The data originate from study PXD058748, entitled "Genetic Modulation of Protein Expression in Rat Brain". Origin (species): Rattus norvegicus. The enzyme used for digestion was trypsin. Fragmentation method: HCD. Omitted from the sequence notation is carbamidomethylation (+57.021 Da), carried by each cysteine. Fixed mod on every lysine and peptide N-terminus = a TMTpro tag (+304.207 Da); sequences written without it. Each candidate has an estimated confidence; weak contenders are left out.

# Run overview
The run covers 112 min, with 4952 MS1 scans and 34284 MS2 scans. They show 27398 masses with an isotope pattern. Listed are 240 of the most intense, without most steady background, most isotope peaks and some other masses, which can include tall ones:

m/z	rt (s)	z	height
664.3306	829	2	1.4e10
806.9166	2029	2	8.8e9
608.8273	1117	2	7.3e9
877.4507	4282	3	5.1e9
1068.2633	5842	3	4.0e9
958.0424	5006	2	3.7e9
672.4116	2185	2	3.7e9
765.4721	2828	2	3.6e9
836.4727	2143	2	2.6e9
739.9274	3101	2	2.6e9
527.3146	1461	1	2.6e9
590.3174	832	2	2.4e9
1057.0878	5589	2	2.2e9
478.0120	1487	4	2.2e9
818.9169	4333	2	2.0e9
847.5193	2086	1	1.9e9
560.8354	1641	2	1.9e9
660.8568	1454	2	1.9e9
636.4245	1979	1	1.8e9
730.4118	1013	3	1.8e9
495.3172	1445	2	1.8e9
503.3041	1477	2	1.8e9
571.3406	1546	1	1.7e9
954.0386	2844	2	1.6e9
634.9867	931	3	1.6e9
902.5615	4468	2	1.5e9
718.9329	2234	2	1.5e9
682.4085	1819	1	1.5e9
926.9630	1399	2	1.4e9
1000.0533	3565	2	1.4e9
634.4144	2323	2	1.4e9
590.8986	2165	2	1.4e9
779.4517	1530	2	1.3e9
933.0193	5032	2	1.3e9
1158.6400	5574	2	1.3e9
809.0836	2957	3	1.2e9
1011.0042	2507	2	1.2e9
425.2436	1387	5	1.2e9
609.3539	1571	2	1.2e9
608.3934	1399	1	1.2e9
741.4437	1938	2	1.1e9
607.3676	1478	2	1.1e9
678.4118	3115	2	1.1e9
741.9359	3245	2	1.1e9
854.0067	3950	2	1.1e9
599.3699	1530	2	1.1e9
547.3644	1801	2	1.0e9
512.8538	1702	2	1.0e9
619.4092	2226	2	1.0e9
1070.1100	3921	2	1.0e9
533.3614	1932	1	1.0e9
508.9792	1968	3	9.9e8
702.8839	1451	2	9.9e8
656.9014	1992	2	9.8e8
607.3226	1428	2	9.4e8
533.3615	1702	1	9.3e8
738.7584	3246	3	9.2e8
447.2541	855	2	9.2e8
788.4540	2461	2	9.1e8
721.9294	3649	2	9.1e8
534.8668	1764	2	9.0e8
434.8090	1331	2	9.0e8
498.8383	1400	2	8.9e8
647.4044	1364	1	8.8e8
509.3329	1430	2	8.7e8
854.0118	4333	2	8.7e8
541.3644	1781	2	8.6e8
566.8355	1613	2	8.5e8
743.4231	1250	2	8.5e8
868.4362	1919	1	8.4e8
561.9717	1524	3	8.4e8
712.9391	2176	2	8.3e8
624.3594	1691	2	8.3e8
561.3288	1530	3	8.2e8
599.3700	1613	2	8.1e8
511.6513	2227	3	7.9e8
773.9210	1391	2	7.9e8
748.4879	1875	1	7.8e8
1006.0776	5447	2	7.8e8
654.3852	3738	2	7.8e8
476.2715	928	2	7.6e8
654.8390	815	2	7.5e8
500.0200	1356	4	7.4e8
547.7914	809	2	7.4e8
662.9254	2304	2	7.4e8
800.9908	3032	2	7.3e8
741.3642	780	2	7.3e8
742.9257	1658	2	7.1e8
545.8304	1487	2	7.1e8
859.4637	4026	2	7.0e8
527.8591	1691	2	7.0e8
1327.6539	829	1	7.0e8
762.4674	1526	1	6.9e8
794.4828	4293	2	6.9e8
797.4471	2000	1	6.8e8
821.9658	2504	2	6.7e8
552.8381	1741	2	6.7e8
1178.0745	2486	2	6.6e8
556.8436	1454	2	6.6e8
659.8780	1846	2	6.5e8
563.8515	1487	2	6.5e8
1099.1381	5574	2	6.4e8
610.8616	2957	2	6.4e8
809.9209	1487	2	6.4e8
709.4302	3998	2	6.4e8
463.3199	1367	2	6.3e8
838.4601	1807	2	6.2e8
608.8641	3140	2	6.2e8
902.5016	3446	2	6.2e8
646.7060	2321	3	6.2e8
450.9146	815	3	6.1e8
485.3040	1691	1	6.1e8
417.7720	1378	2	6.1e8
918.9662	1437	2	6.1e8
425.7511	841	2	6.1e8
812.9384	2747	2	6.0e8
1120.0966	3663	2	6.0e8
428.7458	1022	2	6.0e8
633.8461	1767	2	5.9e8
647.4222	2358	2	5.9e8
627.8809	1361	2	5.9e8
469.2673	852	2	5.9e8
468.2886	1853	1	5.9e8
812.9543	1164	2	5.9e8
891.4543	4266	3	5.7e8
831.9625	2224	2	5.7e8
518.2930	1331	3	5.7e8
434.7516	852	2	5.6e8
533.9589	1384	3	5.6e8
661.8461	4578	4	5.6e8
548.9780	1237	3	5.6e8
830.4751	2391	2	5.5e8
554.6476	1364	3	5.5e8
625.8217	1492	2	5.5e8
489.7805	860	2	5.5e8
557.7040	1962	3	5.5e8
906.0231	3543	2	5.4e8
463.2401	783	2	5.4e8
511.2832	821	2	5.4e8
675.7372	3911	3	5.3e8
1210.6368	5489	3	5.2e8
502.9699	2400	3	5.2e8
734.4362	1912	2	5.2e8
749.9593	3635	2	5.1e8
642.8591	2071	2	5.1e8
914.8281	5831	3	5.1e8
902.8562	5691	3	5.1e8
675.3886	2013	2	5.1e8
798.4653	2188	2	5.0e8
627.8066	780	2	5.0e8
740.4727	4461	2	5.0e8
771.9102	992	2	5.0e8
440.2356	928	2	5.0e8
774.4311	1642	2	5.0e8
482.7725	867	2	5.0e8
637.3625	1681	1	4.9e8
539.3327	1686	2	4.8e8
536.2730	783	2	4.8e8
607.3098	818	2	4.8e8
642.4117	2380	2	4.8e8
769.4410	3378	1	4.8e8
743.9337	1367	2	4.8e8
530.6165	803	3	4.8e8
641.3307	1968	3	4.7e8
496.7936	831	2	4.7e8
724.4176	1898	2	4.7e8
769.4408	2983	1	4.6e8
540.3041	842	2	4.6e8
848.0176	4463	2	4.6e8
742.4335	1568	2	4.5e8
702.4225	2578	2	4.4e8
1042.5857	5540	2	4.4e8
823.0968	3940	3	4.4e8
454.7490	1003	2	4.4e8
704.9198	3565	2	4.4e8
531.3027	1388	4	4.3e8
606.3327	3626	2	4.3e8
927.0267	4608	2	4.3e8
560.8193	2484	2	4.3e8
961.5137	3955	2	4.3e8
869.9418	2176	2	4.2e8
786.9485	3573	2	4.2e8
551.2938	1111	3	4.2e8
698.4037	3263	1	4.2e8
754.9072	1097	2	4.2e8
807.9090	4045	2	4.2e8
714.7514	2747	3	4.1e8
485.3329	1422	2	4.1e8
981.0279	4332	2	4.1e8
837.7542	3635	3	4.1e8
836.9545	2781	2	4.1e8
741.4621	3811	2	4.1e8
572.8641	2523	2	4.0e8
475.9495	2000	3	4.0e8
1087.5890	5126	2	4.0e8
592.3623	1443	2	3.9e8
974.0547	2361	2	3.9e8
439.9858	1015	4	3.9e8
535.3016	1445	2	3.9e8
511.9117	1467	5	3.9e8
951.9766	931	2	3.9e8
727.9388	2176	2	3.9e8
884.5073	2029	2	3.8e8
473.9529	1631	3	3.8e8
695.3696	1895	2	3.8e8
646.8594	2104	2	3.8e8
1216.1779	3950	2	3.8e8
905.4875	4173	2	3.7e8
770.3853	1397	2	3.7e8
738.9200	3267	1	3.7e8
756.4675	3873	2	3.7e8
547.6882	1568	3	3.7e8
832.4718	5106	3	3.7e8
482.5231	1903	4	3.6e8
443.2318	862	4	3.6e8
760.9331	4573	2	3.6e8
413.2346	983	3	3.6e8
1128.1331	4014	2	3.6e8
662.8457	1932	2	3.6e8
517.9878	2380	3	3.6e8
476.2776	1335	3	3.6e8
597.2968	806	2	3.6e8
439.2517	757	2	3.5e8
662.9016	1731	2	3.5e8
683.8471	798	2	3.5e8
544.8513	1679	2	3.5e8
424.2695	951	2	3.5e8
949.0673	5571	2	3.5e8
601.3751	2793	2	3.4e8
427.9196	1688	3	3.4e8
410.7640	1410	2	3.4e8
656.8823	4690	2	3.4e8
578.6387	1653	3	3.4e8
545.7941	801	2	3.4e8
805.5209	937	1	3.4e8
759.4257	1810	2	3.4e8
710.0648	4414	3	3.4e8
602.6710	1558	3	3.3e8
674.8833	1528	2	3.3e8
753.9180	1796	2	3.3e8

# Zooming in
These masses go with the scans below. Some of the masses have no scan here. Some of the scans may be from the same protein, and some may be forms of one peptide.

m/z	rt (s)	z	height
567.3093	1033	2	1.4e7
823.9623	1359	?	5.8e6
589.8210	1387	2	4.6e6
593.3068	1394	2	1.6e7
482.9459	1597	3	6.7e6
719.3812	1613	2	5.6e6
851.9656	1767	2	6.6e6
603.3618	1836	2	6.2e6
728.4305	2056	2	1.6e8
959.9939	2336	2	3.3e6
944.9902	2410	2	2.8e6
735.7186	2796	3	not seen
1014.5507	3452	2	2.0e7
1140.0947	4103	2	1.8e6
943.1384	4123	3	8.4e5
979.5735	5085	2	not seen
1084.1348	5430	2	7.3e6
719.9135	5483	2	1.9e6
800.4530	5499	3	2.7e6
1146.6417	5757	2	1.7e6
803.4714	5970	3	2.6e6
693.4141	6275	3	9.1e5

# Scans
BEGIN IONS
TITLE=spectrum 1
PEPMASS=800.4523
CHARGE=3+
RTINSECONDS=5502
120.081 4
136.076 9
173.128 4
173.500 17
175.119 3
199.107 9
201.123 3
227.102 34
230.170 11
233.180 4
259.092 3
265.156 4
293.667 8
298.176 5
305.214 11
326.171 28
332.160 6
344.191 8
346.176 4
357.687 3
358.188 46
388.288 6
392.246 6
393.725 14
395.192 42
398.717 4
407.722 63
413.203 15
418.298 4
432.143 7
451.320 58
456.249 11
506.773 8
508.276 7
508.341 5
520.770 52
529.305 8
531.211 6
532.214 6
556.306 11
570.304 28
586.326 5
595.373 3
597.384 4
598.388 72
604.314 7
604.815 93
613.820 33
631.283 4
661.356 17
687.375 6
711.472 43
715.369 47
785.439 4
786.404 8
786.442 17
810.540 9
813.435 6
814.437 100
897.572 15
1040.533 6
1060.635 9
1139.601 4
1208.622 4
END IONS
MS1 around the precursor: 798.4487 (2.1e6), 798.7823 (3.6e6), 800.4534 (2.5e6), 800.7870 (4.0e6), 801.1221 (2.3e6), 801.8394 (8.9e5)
Peptide matches:
  SHGEVPEVSIYSVIFK (confident)
Source protein: Astrotactin-2 (Astn2, A0A096MK06)
Peak assignments: y1 at 451.320, y2 at 598.388, y3 at 711.472, y4 at 810.540, y5 at 897.572, y6 at 1060.635, b1 at 392.246, b2 at 529.305, b2^2 at 265.156, b3 at 586.326, b3^2 at 293.667, b4 at 715.369, b4^2 at 358.188, b5 at 814.437, b5^2 at 407.722, b6^2 at 456.249, b7 at 1040.533, b7^2 at 520.770, b8 at 1139.601, b8^2 at 570.304, b9^2 at 613.820, b5-18^2 at 398.717, b9-18 at 1208.622, b9-18^2 at 604.815, b10-18^2 at 661.356, b12-18^2 at 786.404, a4 at 687.375, a5 at 786.442, internal SI-28 at 173.128, internal PE-28 at 199.107, internal SI at 201.123, internal PE at 227.102, internal EVP at 326.171, internal PEVS at 413.203, imm. F at 120.081, imm. Y at 136.076, cleaved tag at 305.214

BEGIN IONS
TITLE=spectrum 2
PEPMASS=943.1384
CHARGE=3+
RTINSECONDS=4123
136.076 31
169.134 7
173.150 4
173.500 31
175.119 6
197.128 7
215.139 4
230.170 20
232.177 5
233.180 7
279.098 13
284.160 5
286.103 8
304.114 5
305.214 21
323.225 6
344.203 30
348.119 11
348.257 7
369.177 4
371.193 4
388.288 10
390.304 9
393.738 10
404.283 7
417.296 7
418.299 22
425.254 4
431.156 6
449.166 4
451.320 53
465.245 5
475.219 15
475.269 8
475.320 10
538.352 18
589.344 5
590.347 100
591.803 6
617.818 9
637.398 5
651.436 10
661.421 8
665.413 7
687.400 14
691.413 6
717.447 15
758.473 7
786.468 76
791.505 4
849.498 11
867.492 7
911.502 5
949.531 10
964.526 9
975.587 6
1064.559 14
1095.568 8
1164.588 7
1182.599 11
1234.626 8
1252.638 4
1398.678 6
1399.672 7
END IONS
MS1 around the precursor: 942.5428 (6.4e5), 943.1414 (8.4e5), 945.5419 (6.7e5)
Peptide matches:
  LGDPVYDSTISESMDDM(+15.99)LSK (possible)
  LGDPVYDSTISESM(+15.99)DDMLSK (possible)
Source protein: Glutathione hydrolase 7 (Ggt7, Q99MZ4)
Peak assignments for the first candidate: y1 at 451.320, y2 at 538.352, y3 at 651.436, b1 at 418.299, b2 at 475.320, b3 at 590.347, b4 at 687.400, b5 at 786.468, b6 at 949.531, b7 at 1064.559, b9 at 1252.638, y5-64 at 849.498, y6-64 at 964.526, y7-64 at 1095.568, y8-64 at 1182.599, y10-64 at 1398.678, b9-18 at 1234.626, a1 at 390.304, a5 at 758.473, internal PV-28 at 169.134, internal PV at 197.128, internal TI at 215.139, internal YD at 279.098, internal DST-18 at 286.103, internal DST at 304.114, internal GDPV at 369.177, internal DPVY at 475.219, imm. Y at 136.076, cleaved tag at 305.214, y10-64 M+1 at 1399.672

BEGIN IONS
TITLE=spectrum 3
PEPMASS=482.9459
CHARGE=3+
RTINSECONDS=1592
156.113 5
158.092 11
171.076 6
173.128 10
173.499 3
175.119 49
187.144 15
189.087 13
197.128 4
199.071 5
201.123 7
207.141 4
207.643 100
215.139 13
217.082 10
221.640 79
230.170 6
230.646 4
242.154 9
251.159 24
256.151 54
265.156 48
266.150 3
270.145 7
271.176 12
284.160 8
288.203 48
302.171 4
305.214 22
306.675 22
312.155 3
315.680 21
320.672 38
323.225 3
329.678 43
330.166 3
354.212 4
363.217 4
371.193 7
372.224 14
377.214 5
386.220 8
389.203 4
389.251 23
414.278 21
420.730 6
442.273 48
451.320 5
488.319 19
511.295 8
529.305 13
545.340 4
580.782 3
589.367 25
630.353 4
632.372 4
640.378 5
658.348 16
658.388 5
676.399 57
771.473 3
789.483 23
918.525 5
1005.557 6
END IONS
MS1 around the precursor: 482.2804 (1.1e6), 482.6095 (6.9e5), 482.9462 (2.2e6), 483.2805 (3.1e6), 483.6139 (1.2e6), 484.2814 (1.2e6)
Peptide matches:
  HSELSTVTLR (confident)
Source protein: Astrotactin-2 (Astn2, A0A096MK06)
Peak assignments: y1 at 175.119, y2 at 288.203, y3 at 389.251, y4 at 488.319, y5 at 589.367, y6 at 676.399, y7 at 789.483, y8 at 918.525, y9 at 1005.557, b1 at 442.273, b1^2 at 221.640, b2 at 529.305, b2^2 at 265.156, b3 at 658.348, b3^2 at 329.678, b4^2 at 386.220, y1-17 at 158.092, y2-17 at 271.176, y3-17 at 372.224, y6-18 at 658.388, y7-18 at 771.473, b2-18 at 511.295, b2-18^2 at 256.151, b3-18^2 at 320.672, b4-18^2 at 377.214, b5-18^2 at 420.730, a1 at 414.278, a3 at 630.353, internal ST-18 at 171.076, internal LS-28 at 173.128, internal TL-28 at 187.144, internal ST at 189.087, internal TL-18 at 197.128, internal SE-18 at 199.071, internal LS at 201.123, internal TL at 215.139, internal SE at 217.082, internal LST-18 at 284.160, internal LST at 302.171, internal SEL-18 at 312.155, internal SEL at 330.166, internal STVT at 389.203, cleaved tag at 305.214

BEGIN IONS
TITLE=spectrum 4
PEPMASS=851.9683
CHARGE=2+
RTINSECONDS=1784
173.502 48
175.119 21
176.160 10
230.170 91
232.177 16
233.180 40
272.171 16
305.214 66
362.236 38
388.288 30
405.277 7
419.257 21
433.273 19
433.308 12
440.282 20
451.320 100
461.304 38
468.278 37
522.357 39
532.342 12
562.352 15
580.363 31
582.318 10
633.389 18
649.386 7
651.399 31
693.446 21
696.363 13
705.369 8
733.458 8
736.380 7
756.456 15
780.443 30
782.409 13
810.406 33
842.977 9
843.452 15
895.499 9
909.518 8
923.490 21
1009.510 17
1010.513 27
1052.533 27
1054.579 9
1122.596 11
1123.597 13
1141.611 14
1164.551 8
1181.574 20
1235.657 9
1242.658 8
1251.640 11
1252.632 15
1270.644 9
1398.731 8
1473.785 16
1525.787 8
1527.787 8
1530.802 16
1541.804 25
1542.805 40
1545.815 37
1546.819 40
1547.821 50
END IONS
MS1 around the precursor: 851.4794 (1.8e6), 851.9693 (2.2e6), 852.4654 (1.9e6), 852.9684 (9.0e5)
Peptide matches:
  YNNNLEEAK (confident)
Source protein: P-type phospholipid transporter (Abcb1a, A0A9K3Y745)
Peak assignments: y1 at 451.320, y2 at 522.357, y3 at 651.399, y4 at 780.443, y8 at 1235.657, b1 at 468.278, b2 at 582.318, b3 at 696.363, b4 at 810.406, b5 at 923.490, b6 at 1052.533, b7 at 1181.574, y1-18 at 433.308, y3-18 at 633.389, b7-17 at 1164.551, a1 at 440.282, a4 at 782.409, a5 at 895.499, precursor-17^2 at 843.452, cleaved tag at 305.214

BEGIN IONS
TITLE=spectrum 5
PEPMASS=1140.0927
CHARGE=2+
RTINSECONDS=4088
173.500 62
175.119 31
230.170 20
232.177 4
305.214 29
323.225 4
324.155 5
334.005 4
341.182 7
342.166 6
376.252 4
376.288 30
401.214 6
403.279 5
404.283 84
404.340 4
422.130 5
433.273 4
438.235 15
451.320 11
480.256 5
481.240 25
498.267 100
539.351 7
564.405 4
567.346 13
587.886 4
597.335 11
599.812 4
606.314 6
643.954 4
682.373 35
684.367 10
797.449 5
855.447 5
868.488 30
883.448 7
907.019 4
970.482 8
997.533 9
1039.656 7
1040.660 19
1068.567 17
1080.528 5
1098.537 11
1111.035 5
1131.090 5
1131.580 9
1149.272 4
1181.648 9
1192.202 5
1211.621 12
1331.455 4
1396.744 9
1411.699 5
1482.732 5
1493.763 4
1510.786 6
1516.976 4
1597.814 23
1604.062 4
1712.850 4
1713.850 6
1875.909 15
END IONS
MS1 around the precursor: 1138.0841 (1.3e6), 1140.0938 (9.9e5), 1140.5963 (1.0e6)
Peptide matches:
  VYDSNSQLAEALSVPPER (confident)
Source protein: MAP kinase-activating death domain protein (Madd, O08873)
Peak assignments: y1 at 175.119, y3 at 401.214, y4 at 498.267, y5 at 597.335, y6 at 684.367, y7 at 797.449, y8 at 868.488, y9 at 997.533, y10 at 1068.567, y11 at 1181.648, y13 at 1396.744, y14 at 1510.786, y15 at 1597.814, y16 at 1712.850, y17 at 1875.909, b1 at 404.283, b2 at 567.346, b3 at 682.373, b5 at 883.448, b6 at 970.482, b7 at 1098.537, b8 at 1211.621, b10 at 1411.699, b11 at 1482.732, y4-18 at 480.256, y4-17 at 481.240, y14-17 at 1493.763, b7-18 at 1080.528, a1 at 376.288, a2 at 539.351, a5 at 855.447, precursor-18^2 at 1131.090, precursor-17^2 at 1131.580, internal PPE at 324.155, cleaved tag at 305.214, y16 M+1 at 1713.850

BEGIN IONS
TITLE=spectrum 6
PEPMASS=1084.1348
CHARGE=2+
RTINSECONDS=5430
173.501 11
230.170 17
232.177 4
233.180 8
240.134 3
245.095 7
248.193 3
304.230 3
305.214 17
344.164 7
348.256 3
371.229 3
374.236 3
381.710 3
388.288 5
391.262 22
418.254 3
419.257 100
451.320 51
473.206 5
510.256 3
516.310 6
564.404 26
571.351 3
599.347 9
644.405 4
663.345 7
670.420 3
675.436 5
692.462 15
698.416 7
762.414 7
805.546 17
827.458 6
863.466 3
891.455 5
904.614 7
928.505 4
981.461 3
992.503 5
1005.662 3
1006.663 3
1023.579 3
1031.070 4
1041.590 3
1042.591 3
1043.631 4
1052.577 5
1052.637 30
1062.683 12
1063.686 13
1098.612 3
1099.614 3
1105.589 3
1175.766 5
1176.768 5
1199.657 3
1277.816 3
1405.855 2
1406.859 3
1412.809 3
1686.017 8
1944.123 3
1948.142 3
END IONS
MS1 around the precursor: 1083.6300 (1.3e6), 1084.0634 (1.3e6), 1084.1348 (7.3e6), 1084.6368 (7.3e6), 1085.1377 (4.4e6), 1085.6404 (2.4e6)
Peptide matches:
  NPM(+15.99)VETLGTVLQLK (confident)
Source protein: Tyrosine-protein phosphatase non-receptor type 11 (Ptpn11, P41499)
Peak assignments: y1 at 451.320, y2 at 564.404, y3 at 692.462, y4 at 805.546, y5 at 904.614, y6 at 1005.662, y7 at 1062.683, y8 at 1175.766, y10 at 1405.855, b1 at 419.257, b2 at 516.310, b3 at 663.345, b4 at 762.414, b5 at 891.455, b6 at 992.503, b7 at 1105.589, y3-17 at 675.436, b3-64 at 599.347, b4-64 at 698.416, b5-64 at 827.458, b6-64 at 928.505, b7-64 at 1041.590, b8-64 at 1098.612, b9-64 at 1199.657, a1 at 391.262, a5 at 863.466, internal PM(+15.99) at 245.095, internal PM(+15.99)V at 344.164, internal LGTV at 371.229, internal PM(+15.99)VE at 473.206, cleaved tag at 305.214, y6 M+1 at 1006.663, b7-64 M+1 at 1042.591, y7 M+1 at 1063.686, b8-64 M+1 at 1099.614, y8 M+1 at 1176.768, y10 M+1 at 1406.859

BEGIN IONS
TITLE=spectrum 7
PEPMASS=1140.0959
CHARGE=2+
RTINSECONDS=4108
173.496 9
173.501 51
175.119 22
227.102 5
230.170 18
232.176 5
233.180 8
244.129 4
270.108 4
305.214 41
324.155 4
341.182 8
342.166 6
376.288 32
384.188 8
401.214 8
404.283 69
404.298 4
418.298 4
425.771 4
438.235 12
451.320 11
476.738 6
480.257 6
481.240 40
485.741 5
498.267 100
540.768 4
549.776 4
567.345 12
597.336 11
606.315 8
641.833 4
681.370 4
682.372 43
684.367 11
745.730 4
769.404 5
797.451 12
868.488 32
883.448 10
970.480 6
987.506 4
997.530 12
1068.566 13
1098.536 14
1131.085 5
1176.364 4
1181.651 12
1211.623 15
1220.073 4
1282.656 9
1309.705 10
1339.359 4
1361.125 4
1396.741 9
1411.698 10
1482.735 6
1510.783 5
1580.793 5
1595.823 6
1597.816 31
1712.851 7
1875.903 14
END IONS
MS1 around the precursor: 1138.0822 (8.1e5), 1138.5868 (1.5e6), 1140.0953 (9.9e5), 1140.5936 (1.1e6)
The same precursor as scan 5 and at about the same time. The peaks in common include scan 5's y9, y10, y11, y13, y14, y15, y16 and y17.
Peptide matches:
  VYDSNSQLAEALSVPPER (confident)
Source protein: MAP kinase-activating death domain protein (Madd, O08873)
Peak assignments: y1 at 175.119, y3 at 401.214, y4 at 498.267, y5 at 597.336, y6 at 684.367, y7 at 797.451, y8 at 868.488, y9 at 997.530, y10 at 1068.566, y11 at 1181.651, y12 at 1309.705, y13 at 1396.741, y14 at 1510.783, y15 at 1597.816, y16 at 1712.851, y17 at 1875.903, b1 at 404.283, b2 at 567.345, b3 at 682.372, b4 at 769.404, b5 at 883.448, b6 at 970.480, b7 at 1098.536, b8 at 1211.623, b9 at 1282.656, b10 at 1411.698, b11 at 1482.735, b12 at 1595.823, y3-17 at 384.188, y4-18 at 480.257, y4-17 at 481.240, y15-17 at 1580.793, a1 at 376.288, precursor-18^2 at 1131.085, internal PE at 227.102, internal PPE at 324.155, cleaved tag at 305.214

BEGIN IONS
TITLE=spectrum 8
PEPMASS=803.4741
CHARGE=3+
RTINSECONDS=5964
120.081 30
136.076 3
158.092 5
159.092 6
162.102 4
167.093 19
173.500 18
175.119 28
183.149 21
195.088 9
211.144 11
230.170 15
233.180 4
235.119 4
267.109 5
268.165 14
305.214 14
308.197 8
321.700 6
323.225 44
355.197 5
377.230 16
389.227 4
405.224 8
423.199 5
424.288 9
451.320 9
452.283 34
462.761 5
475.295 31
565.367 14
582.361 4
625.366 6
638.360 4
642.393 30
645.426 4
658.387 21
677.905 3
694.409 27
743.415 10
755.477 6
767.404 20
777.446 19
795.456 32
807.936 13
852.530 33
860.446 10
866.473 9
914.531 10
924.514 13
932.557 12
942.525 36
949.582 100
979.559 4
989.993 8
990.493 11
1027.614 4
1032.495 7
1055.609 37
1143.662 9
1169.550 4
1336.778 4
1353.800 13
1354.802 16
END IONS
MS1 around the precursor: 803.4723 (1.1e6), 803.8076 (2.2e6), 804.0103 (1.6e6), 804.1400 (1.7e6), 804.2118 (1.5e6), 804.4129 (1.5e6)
Peptide matches:
  FLETFLPLGHPPLPGSLLR (confident)
Source protein: Glutathione hydrolase 7 (Ggt7, Q99MZ4)
Peak assignments: y1 at 175.119, y6 at 642.393, y6^2 at 321.700, y7 at 755.477, y8 at 852.530, y9 at 949.582, y9^2 at 475.295, y11 at 1143.662, y13 at 1353.800, b1 at 452.283, b2 at 565.367, b3 at 694.409, b4 at 795.456, b5 at 942.525, b6 at 1055.609, y1-17 at 158.092, y6-17 at 625.366, y13-17 at 1336.778, b4-18 at 777.446, b5-18 at 924.514, a1 at 424.288, a5 at 914.531, a6 at 1027.614, internal GH-28 at 167.093, internal LP-28 at 183.149, internal GH at 195.088, internal LP at 211.144, internal HP at 235.119, internal PLG at 268.165, internal PPL at 308.197, internal LPGS at 355.197, internal PLGH at 405.224, imm. F at 120.081, cleaved tag at 305.214, y13 M+1 at 1354.802

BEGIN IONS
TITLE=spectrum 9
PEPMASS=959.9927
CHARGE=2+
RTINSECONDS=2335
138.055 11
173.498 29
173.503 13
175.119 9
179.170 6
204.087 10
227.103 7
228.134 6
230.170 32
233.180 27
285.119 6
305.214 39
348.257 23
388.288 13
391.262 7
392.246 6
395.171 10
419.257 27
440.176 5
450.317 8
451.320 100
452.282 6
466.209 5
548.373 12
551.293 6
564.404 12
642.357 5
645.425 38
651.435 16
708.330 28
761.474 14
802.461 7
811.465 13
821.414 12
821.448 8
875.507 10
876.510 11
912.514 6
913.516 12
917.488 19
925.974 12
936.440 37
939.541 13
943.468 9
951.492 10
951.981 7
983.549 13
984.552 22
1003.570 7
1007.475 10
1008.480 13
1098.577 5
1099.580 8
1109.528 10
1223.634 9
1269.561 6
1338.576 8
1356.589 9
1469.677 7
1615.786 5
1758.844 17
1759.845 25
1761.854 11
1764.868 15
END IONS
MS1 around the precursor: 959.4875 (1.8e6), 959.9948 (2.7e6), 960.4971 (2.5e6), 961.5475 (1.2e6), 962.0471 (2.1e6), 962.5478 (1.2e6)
Peptide matches:
  NCELDATCSIK (confident)
Source protein: Coagulation factor IX (F9, P16296)
Peak assignments: y1 at 451.320, y2 at 564.404, y3 at 651.435, y4 at 811.465, y5 at 912.514, y6 at 983.549, y7 at 1098.577, b1 at 419.257, b3 at 708.330, b4 at 821.414, b5 at 936.440, b6 at 1007.475, a1 at 391.262, a2 at 551.293, cleaved tag at 305.214, b6 M+1 at 1008.480

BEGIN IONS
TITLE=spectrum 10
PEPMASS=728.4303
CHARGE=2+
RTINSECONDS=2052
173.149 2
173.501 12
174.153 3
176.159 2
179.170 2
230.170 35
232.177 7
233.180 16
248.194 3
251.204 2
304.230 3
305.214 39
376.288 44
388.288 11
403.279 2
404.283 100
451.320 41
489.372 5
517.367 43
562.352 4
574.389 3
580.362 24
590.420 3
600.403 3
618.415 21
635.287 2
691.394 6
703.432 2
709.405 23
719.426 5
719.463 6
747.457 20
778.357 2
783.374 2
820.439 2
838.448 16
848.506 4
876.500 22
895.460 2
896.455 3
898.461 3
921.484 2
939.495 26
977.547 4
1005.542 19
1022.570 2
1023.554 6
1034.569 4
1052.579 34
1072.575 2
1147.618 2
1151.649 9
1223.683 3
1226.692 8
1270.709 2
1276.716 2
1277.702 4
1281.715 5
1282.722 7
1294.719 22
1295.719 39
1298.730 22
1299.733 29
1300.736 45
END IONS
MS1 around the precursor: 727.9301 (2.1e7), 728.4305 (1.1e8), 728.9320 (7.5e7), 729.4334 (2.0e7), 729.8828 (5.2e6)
Peptide matches:
  VLTEEEK (likely)
  VITEEEK (unlikely)
Source protein: Secretogranin-1 (Chgb, O35314) (or a close relative)
Peak assignments for the first candidate: y1 at 451.320, y2 at 580.362, y3 at 709.405, y4 at 838.448, y5 at 939.495, y6 at 1052.579, b1 at 404.283, b2 at 517.367, b3 at 618.415, b4 at 747.457, b5 at 876.500, b6 at 1005.542, y2-18 at 562.352, y3-18 at 691.394, y4-18 at 820.439, y5-18 at 921.484, y6-18 at 1034.569, b3-18 at 600.403, a1 at 376.288, a2 at 489.372, a3 at 590.420, a4 at 719.463, a5 at 848.506, a6 at 977.547, precursor-18^2 at 719.426, cleaved tag at 305.214

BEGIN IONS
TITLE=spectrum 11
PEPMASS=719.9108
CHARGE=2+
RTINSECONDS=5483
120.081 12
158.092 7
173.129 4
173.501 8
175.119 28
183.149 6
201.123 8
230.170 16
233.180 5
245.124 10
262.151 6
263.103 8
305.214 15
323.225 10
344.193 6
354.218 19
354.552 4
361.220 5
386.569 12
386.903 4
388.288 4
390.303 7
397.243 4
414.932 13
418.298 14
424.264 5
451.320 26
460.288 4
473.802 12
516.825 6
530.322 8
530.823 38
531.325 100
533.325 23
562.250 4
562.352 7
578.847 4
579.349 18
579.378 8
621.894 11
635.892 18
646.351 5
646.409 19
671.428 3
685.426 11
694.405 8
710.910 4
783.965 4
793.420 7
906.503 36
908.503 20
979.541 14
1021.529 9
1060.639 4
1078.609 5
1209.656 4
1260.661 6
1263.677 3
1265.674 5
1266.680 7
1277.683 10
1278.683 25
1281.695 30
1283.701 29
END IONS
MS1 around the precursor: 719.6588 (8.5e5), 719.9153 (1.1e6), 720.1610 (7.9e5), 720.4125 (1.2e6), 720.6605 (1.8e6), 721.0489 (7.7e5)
Peptide matches:
  LDIFDAVVSR (confident)
Source protein: High affinity choline transporter 1 (Slc5a7, Q9JMD7)
Peak assignments: y1 at 175.119, y2 at 262.151, y3 at 361.220, y4 at 460.288, y5 at 531.325, y6 at 646.351, y7 at 793.420, y8 at 906.503, y9 at 1021.529, b1 at 418.298, b2 at 533.325, b3 at 646.409, b5 at 908.503, b6 at 979.541, b7 at 1078.609, y1-17 at 158.092, y2-17 at 245.124, y3-17 at 344.193, a1 at 390.303, precursor-18^2 at 710.910, internal FD at 263.103, imm. F at 120.081, cleaved tag at 305.214

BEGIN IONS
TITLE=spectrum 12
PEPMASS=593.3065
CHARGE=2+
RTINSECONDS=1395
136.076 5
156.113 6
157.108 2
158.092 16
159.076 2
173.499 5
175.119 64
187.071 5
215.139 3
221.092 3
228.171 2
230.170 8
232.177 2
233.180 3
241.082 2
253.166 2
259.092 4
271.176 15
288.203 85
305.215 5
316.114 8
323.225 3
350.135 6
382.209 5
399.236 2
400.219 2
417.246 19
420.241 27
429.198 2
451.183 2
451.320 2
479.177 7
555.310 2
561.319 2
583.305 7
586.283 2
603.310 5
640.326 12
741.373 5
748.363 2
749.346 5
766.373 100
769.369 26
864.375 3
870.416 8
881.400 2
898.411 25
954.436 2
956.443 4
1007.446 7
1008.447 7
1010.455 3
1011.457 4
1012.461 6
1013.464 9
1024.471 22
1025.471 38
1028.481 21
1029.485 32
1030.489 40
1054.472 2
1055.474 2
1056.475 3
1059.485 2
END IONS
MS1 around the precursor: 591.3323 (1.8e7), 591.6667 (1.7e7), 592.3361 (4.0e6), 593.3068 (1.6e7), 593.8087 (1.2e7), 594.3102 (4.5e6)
Peptide matches:
  DYGEELR (confident)
Source protein: Secretogranin-1 (Chgb, O35314) (or a close relative)
Peak assignments: y1 at 175.119, y2 at 288.203, y3 at 417.246, y5 at 603.310, y6 at 766.373, b1 at 420.241, b2 at 583.305, b3 at 640.326, b4 at 769.369, b5 at 898.411, y1-18 at 157.108, y1-17 at 158.092, y2-17 at 271.176, y3-18 at 399.236, y3-17 at 400.219, y5-17 at 586.283, y6-18 at 748.363, y6-17 at 749.346, a2 at 555.310, a4 at 741.373, a5 at 870.416, internal GE-28 at 159.076, internal GE at 187.071, internal YG at 221.092, internal EE-18 at 241.082, internal EE at 259.092, internal GEE at 316.114, internal YGE at 350.135, internal GEEL at 429.198, internal YGEE at 479.177, imm. Y at 136.076, cleaved tag at 305.215

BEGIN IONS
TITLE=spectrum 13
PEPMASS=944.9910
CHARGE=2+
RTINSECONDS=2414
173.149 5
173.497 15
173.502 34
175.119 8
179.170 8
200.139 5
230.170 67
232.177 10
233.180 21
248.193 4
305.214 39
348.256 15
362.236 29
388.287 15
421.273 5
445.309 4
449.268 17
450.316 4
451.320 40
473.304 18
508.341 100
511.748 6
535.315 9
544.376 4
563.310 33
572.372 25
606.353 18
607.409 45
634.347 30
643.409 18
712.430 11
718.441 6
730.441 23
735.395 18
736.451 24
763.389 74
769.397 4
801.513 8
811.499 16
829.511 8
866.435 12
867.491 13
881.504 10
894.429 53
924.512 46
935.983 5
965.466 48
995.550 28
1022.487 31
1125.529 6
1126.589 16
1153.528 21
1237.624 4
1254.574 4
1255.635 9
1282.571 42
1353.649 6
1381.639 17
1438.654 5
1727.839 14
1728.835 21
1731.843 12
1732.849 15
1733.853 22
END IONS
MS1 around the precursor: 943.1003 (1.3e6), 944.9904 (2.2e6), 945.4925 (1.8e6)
Peptide matches:
  GSNAEMAGMEVGK (confident)
Source protein: Phosphatidylinositol-3,4,5-trisphosphate-dependent Rac exchange factor 2 (Prex2, A0ABK0L6V7)
Peak assignments: y1 at 451.320, y2 at 508.341, y3 at 607.409, y4 at 736.451, y5 at 867.491, y6 at 924.512, y7 at 995.550, y8 at 1126.589, y9 at 1255.635, b1 at 362.236, b2 at 449.268, b3 at 563.310, b4 at 634.347, b5 at 763.389, b6 at 894.429, b7 at 965.466, b8 at 1022.487, b9 at 1153.528, b10 at 1282.571, b11 at 1381.639, b12 at 1438.654, y4-18 at 718.441, y9-18 at 1237.624, a2 at 421.273, a3 at 535.315, a4 at 606.353, a5 at 735.395, a6 at 866.435, a9 at 1125.529, a10 at 1254.574, a11 at 1353.649, precursor-18^2 at 935.983, cleaved tag at 305.214

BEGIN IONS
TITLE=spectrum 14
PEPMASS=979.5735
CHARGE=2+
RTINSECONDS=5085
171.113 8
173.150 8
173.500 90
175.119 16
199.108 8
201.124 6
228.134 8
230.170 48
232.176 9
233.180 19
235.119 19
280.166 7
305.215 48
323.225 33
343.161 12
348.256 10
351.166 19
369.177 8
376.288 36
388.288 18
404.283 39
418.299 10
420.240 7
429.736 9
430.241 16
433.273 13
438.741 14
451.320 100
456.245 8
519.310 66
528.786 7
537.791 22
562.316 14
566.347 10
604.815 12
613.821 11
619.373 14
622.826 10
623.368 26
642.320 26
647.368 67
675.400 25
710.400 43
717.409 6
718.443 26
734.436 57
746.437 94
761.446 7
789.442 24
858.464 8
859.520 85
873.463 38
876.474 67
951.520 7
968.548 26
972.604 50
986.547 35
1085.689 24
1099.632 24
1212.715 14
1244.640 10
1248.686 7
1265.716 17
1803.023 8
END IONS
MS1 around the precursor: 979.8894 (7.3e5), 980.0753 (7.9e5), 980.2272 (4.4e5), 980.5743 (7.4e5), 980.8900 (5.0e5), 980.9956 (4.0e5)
Peptide matches:
  VDQVIILYSGDK (confident)
Source protein: Coxsackievirus and adenovirus receptor homolog (Cxadr, Q9R066)
Peak assignments: y1 at 451.320, y2 at 566.347, y3 at 623.368, y4 at 710.400, y5 at 873.463, y6 at 986.547, y7 at 1099.632, y8 at 1212.715, b1 at 404.283, b2 at 519.310, b3 at 647.368, b4 at 746.437, b5 at 859.520, b6 at 972.604, b7 at 1085.689, a1 at 376.288, a3 at 619.373, a4 at 718.443, internal QV at 228.134, internal DQV at 343.161, internal DQVI at 456.245, cleaved tag at 305.215

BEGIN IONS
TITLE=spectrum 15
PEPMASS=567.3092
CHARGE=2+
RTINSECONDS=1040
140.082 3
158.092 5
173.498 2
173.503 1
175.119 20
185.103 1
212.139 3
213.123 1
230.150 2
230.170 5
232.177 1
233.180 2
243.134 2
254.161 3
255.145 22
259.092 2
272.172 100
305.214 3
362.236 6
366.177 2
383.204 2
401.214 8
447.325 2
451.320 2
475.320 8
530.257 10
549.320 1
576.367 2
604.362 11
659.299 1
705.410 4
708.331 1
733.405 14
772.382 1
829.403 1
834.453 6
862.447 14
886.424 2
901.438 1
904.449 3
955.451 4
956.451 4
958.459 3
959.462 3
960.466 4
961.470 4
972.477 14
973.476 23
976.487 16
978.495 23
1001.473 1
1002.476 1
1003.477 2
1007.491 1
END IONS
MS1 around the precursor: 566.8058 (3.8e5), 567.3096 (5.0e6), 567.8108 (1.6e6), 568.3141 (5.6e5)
Peptide matches:
  GLEEEPR (confident)
Source protein: Pleckstrin homology domain containing A5 (Plekha5, E9PTG5)
Peak assignments: y1 at 175.119, y2 at 272.172, y3 at 401.214, y4 at 530.257, y5 at 659.299, y6 at 772.382, b1 at 362.236, b2 at 475.320, b3 at 604.362, b4 at 733.405, b5 at 862.447, y1-17 at 158.092, y2-18 at 254.161, y2-17 at 255.145, y3-18 at 383.204, a2 at 447.325, a3 at 576.367, a4 at 705.410, a5 at 834.453, internal LE at 243.134, internal EE at 259.092, cleaved tag at 305.214

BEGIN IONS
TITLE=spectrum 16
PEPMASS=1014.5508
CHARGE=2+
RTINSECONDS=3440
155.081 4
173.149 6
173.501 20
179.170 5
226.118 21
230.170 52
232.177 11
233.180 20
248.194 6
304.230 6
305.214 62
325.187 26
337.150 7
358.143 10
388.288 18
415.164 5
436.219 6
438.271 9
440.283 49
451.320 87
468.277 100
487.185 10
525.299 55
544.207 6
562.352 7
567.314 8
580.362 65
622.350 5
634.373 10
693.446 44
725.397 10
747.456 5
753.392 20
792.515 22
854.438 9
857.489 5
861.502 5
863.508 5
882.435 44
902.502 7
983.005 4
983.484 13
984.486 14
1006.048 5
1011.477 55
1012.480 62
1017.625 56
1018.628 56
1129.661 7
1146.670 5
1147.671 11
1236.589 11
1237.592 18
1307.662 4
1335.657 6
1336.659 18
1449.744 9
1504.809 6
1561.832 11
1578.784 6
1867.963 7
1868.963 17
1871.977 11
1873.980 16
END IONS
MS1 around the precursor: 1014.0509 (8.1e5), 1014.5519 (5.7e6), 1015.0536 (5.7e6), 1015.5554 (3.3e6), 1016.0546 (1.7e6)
Peptide matches:
  YGPMEEPQVIEK (confident)
Source protein: Phospholipid hydroperoxide glutathione peroxidase (Gpx4, P36970)
Peak assignments: y1 at 451.320, y2 at 580.362, y3 at 693.446, y4 at 792.515, y6 at 1017.625, y7 at 1146.670, b1 at 468.277, b2 at 525.299, b3 at 622.350, b4 at 753.392, b5 at 882.435, b6 at 1011.477, b8 at 1236.589, b9 at 1335.657, y2-18 at 562.352, a1 at 440.283, a4 at 725.397, a5 at 854.438, a6 at 983.484, a9 at 1307.662, internal GP at 155.081, internal PQ at 226.118, internal PQV at 325.187, internal PME at 358.143, internal GPME at 415.164, internal PQVI at 438.271, internal PMEE at 487.185, internal PQVIE at 567.314, cleaved tag at 305.214, a6 M+1 at 984.486, b6 M+1 at 1012.480, y6 M+1 at 1018.628

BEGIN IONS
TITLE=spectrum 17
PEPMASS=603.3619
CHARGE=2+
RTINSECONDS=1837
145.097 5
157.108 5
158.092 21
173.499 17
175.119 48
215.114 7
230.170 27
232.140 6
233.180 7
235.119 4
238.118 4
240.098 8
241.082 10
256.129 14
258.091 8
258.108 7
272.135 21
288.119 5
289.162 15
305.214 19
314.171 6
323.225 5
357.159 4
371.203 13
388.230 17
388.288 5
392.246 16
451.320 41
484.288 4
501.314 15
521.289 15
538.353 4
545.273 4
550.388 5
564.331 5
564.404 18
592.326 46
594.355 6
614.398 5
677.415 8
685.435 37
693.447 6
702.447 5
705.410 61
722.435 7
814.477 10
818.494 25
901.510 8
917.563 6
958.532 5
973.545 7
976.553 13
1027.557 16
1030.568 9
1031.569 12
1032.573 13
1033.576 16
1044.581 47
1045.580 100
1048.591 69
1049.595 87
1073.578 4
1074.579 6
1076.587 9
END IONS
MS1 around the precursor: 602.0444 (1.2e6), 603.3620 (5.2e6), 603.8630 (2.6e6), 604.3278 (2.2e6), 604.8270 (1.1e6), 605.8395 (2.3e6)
Peptide matches:
  SEAIIVGGR (confident)
Source protein: High affinity choline transporter 1 (Slc5a7, Q9JMD7)
Peak assignments: y1 at 175.119, y2 at 232.140, y3 at 289.162, y4 at 388.230, y5 at 501.314, y6 at 614.398, y7 at 685.435, y8 at 814.477, b1 at 392.246, b2 at 521.289, b3 at 592.326, b4 at 705.410, b5 at 818.494, b6 at 917.563, y1-18 at 157.108, y1-17 at 158.092, y2-17 at 215.114, y3-17 at 272.135, y4-17 at 371.203, y5-17 at 484.288, a3 at 564.331, a4 at 677.415, precursor-18^2 at 594.355, internal EAI at 314.171, cleaved tag at 305.214

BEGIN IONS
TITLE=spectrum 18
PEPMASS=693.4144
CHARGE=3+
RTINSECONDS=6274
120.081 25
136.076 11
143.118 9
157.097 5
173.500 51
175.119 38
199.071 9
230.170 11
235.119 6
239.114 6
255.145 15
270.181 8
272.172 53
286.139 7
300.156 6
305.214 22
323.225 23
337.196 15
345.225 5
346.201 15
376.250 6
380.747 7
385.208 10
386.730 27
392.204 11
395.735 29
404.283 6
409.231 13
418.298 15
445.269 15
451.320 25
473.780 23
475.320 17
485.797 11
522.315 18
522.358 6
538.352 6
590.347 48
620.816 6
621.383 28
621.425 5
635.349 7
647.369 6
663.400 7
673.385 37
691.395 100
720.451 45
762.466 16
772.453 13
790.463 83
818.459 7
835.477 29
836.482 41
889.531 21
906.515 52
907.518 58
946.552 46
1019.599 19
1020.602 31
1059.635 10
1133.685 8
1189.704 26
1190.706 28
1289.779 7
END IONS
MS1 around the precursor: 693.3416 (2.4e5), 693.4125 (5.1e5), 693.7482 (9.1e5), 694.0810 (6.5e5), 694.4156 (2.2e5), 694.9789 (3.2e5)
Peptide matches:
  GLDTVVGLLADVVLHPR (confident)
Source protein: Mitochondrial-processing peptidase subunit alpha (Pmpca, P20069)
Peak assignments: y1 at 175.119, y2 at 272.172, y3 at 409.231, y4 at 522.315, y5 at 621.383, y6 at 720.451, y7 at 835.477, y8 at 906.515, y9 at 1019.599, y11 at 1189.704, b2 at 475.320, b3 at 590.347, b4 at 691.395, b5 at 790.463, b6 at 889.531, b7 at 946.552, b8 at 1059.635, y2-17 at 255.145, y3-17 at 392.204, y7-17 at 818.459, b4-18 at 673.385, b5-18 at 772.453, a4 at 663.400, a5 at 762.466, internal VG at 157.097, internal HP at 235.119, internal VGL at 270.181, internal ADV at 286.139, internal LAD at 300.156, internal ADVV at 385.208, cleaved tag at 305.214, y8 M+1 at 907.518, y11 M+1 at 1190.706

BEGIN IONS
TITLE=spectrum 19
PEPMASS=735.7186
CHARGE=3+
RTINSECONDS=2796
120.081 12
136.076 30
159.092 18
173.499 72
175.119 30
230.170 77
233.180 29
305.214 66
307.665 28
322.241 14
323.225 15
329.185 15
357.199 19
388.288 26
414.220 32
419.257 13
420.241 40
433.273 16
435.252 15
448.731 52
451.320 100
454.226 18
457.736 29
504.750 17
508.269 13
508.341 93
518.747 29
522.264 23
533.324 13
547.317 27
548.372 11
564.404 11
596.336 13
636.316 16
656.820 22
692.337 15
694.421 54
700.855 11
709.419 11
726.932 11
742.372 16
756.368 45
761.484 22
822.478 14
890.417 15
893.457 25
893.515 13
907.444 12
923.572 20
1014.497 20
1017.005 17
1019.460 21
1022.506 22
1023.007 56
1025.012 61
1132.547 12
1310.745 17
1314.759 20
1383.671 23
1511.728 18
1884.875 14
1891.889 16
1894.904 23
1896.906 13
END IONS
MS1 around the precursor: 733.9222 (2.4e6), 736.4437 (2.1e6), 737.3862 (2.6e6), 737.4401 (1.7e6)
Peptide matches:
  DSERDELYAQWGK (confident)
Source protein: BUD13 homolog (Bud13, Q4QQU1)
Peak assignments: y1 at 451.320, y2 at 508.341, y3 at 694.421, y4 at 822.478, y5 at 893.515, y12^2 at 893.457, b1 at 420.241, b3 at 636.316, b5 at 907.444, b5^2 at 454.226, b6^2 at 518.747, b8^2 at 656.820, b9 at 1383.671, b9^2 at 692.337, b10 at 1511.728, b10^2 at 756.368, b5-17 at 890.417, b6-17 at 1019.460, b7-17 at 1132.547, imm. Y at 136.076, imm. W at 159.092, cleaved tag at 305.214

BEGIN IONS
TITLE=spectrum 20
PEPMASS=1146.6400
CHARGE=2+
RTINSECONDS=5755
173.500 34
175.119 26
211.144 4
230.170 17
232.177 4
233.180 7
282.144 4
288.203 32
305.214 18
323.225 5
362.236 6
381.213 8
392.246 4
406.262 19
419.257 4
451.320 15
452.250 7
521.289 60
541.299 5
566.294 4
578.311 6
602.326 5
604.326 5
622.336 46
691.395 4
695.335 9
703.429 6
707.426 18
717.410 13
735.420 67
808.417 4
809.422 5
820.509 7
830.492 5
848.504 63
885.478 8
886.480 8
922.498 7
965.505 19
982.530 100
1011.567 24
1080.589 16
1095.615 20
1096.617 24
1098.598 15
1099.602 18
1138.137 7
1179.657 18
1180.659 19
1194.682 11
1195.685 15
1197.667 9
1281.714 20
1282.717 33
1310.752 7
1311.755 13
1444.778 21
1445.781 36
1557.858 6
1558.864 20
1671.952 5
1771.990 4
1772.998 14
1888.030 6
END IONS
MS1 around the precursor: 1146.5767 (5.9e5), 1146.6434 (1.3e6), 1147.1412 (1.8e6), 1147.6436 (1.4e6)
Peptide matches:
  TDTLLYSVLPPSVANELR (confident)
Source protein: Guanylate cyclase soluble subunit beta-1 (Gucy1b1, P20595)
Peak assignments: y1 at 175.119, y2 at 288.203, y5 at 602.326, y8 at 885.478, y9 at 982.530, y10 at 1095.615, y11 at 1194.682, y12 at 1281.714, y13 at 1444.778, y14 at 1557.858, y16 at 1771.990, b1 at 406.262, b2 at 521.289, b3 at 622.336, b4 at 735.420, b5 at 848.504, b6 at 1011.567, b7 at 1098.598, b8 at 1197.667, b9 at 1310.752, y9-17 at 965.505, b3-18 at 604.326, b4-18 at 717.410, b5-18 at 830.492, b7-18 at 1080.589, b8-18 at 1179.657, a4 at 707.426, a5 at 820.509, precursor-17^2 at 1138.137, internal LP at 211.144, internal PPS at 282.144, internal PPSV at 381.213, internal PPSVA at 452.250, internal PPSVAN at 566.294, cleaved tag at 305.214, y8 M+1 at 886.480, y10 M+1 at 1096.617, b7 M+1 at 1099.602, b8-18 M+1 at 1180.659, y11 M+1 at 1195.685, y13 M+1 at 1445.781

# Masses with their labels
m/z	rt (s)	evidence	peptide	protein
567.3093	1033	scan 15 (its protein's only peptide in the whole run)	GLEEEPR	Plekha5 (rests on one peptide)
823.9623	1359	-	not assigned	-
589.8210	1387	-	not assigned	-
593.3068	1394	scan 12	DYGEELR	Chgb (or a close relative)
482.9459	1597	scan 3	HSELSTVTLR	Astn2
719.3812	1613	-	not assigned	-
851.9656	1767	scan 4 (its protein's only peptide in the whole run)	YNNNLEEAK	Abcb1a (rests on one peptide)
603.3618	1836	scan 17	SEAIIVGGR	Slc5a7
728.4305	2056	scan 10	VLTEEEK (I or L uncertain)	Chgb (or a close relative)
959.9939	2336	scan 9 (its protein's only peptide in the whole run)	NCELDATCSIK	F9 (rests on one peptide)
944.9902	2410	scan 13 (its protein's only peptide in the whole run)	GSNAEMAGMEVGK	Prex2 (rests on one peptide)
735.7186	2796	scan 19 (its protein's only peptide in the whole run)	DSERDELYAQWGK	Bud13 (rests on one peptide)
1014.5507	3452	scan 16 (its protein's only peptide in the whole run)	YGPMEEPQVIEK	Gpx4 (rests on one peptide)
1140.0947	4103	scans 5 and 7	VYDSNSQLAEALSVPPER	Madd
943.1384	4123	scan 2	LGDPVYDSTISESMDDM(+15.99)LSK (site uncertain)	Ggt7
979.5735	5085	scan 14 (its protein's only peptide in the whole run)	VDQVIILYSGDK	Cxadr (rests on one peptide)
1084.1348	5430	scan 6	NPM(+15.99)VETLGTVLQLK	Ptpn11
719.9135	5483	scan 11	LDIFDAVVSR	Slc5a7
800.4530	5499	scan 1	SHGEVPEVSIYSVIFK	Astn2
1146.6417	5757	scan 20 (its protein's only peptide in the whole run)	TDTLLYSVLPPSVANELR	Gucy1b1 (rests on one peptide)
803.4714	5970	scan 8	FLETFLPLGHPPLPGSLLR	Ggt7
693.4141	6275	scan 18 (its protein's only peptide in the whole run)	GLDTVVGLLADVVLHPR	Pmpca (rests on one peptide)

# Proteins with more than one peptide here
- Scans 1 and 3: 2 peptides of Astrotactin-2 (Astn2, A0A096MK06). These scans cover residues 1157-1172 and 1193-1202 of its 1354 residues.
- Scans 2 and 8: 2 peptides of Glutathione hydrolase 7 (Ggt7, Q99MZ4). These scans cover residues 288-306 and 422-441 of its 662 residues.
- Scans 10 and 12: 2 peptides of Secretogranin-1 (Chgb, O35314). These scans cover residues 338-344 and 645-651 of its 675 residues. Each could also come from a close relative.
- Scans 11 and 17: 2 peptides of High affinity choline transporter 1 (Slc5a7, Q9JMD7). These scans cover residues 39-47 and 511-520 of its 580 residues.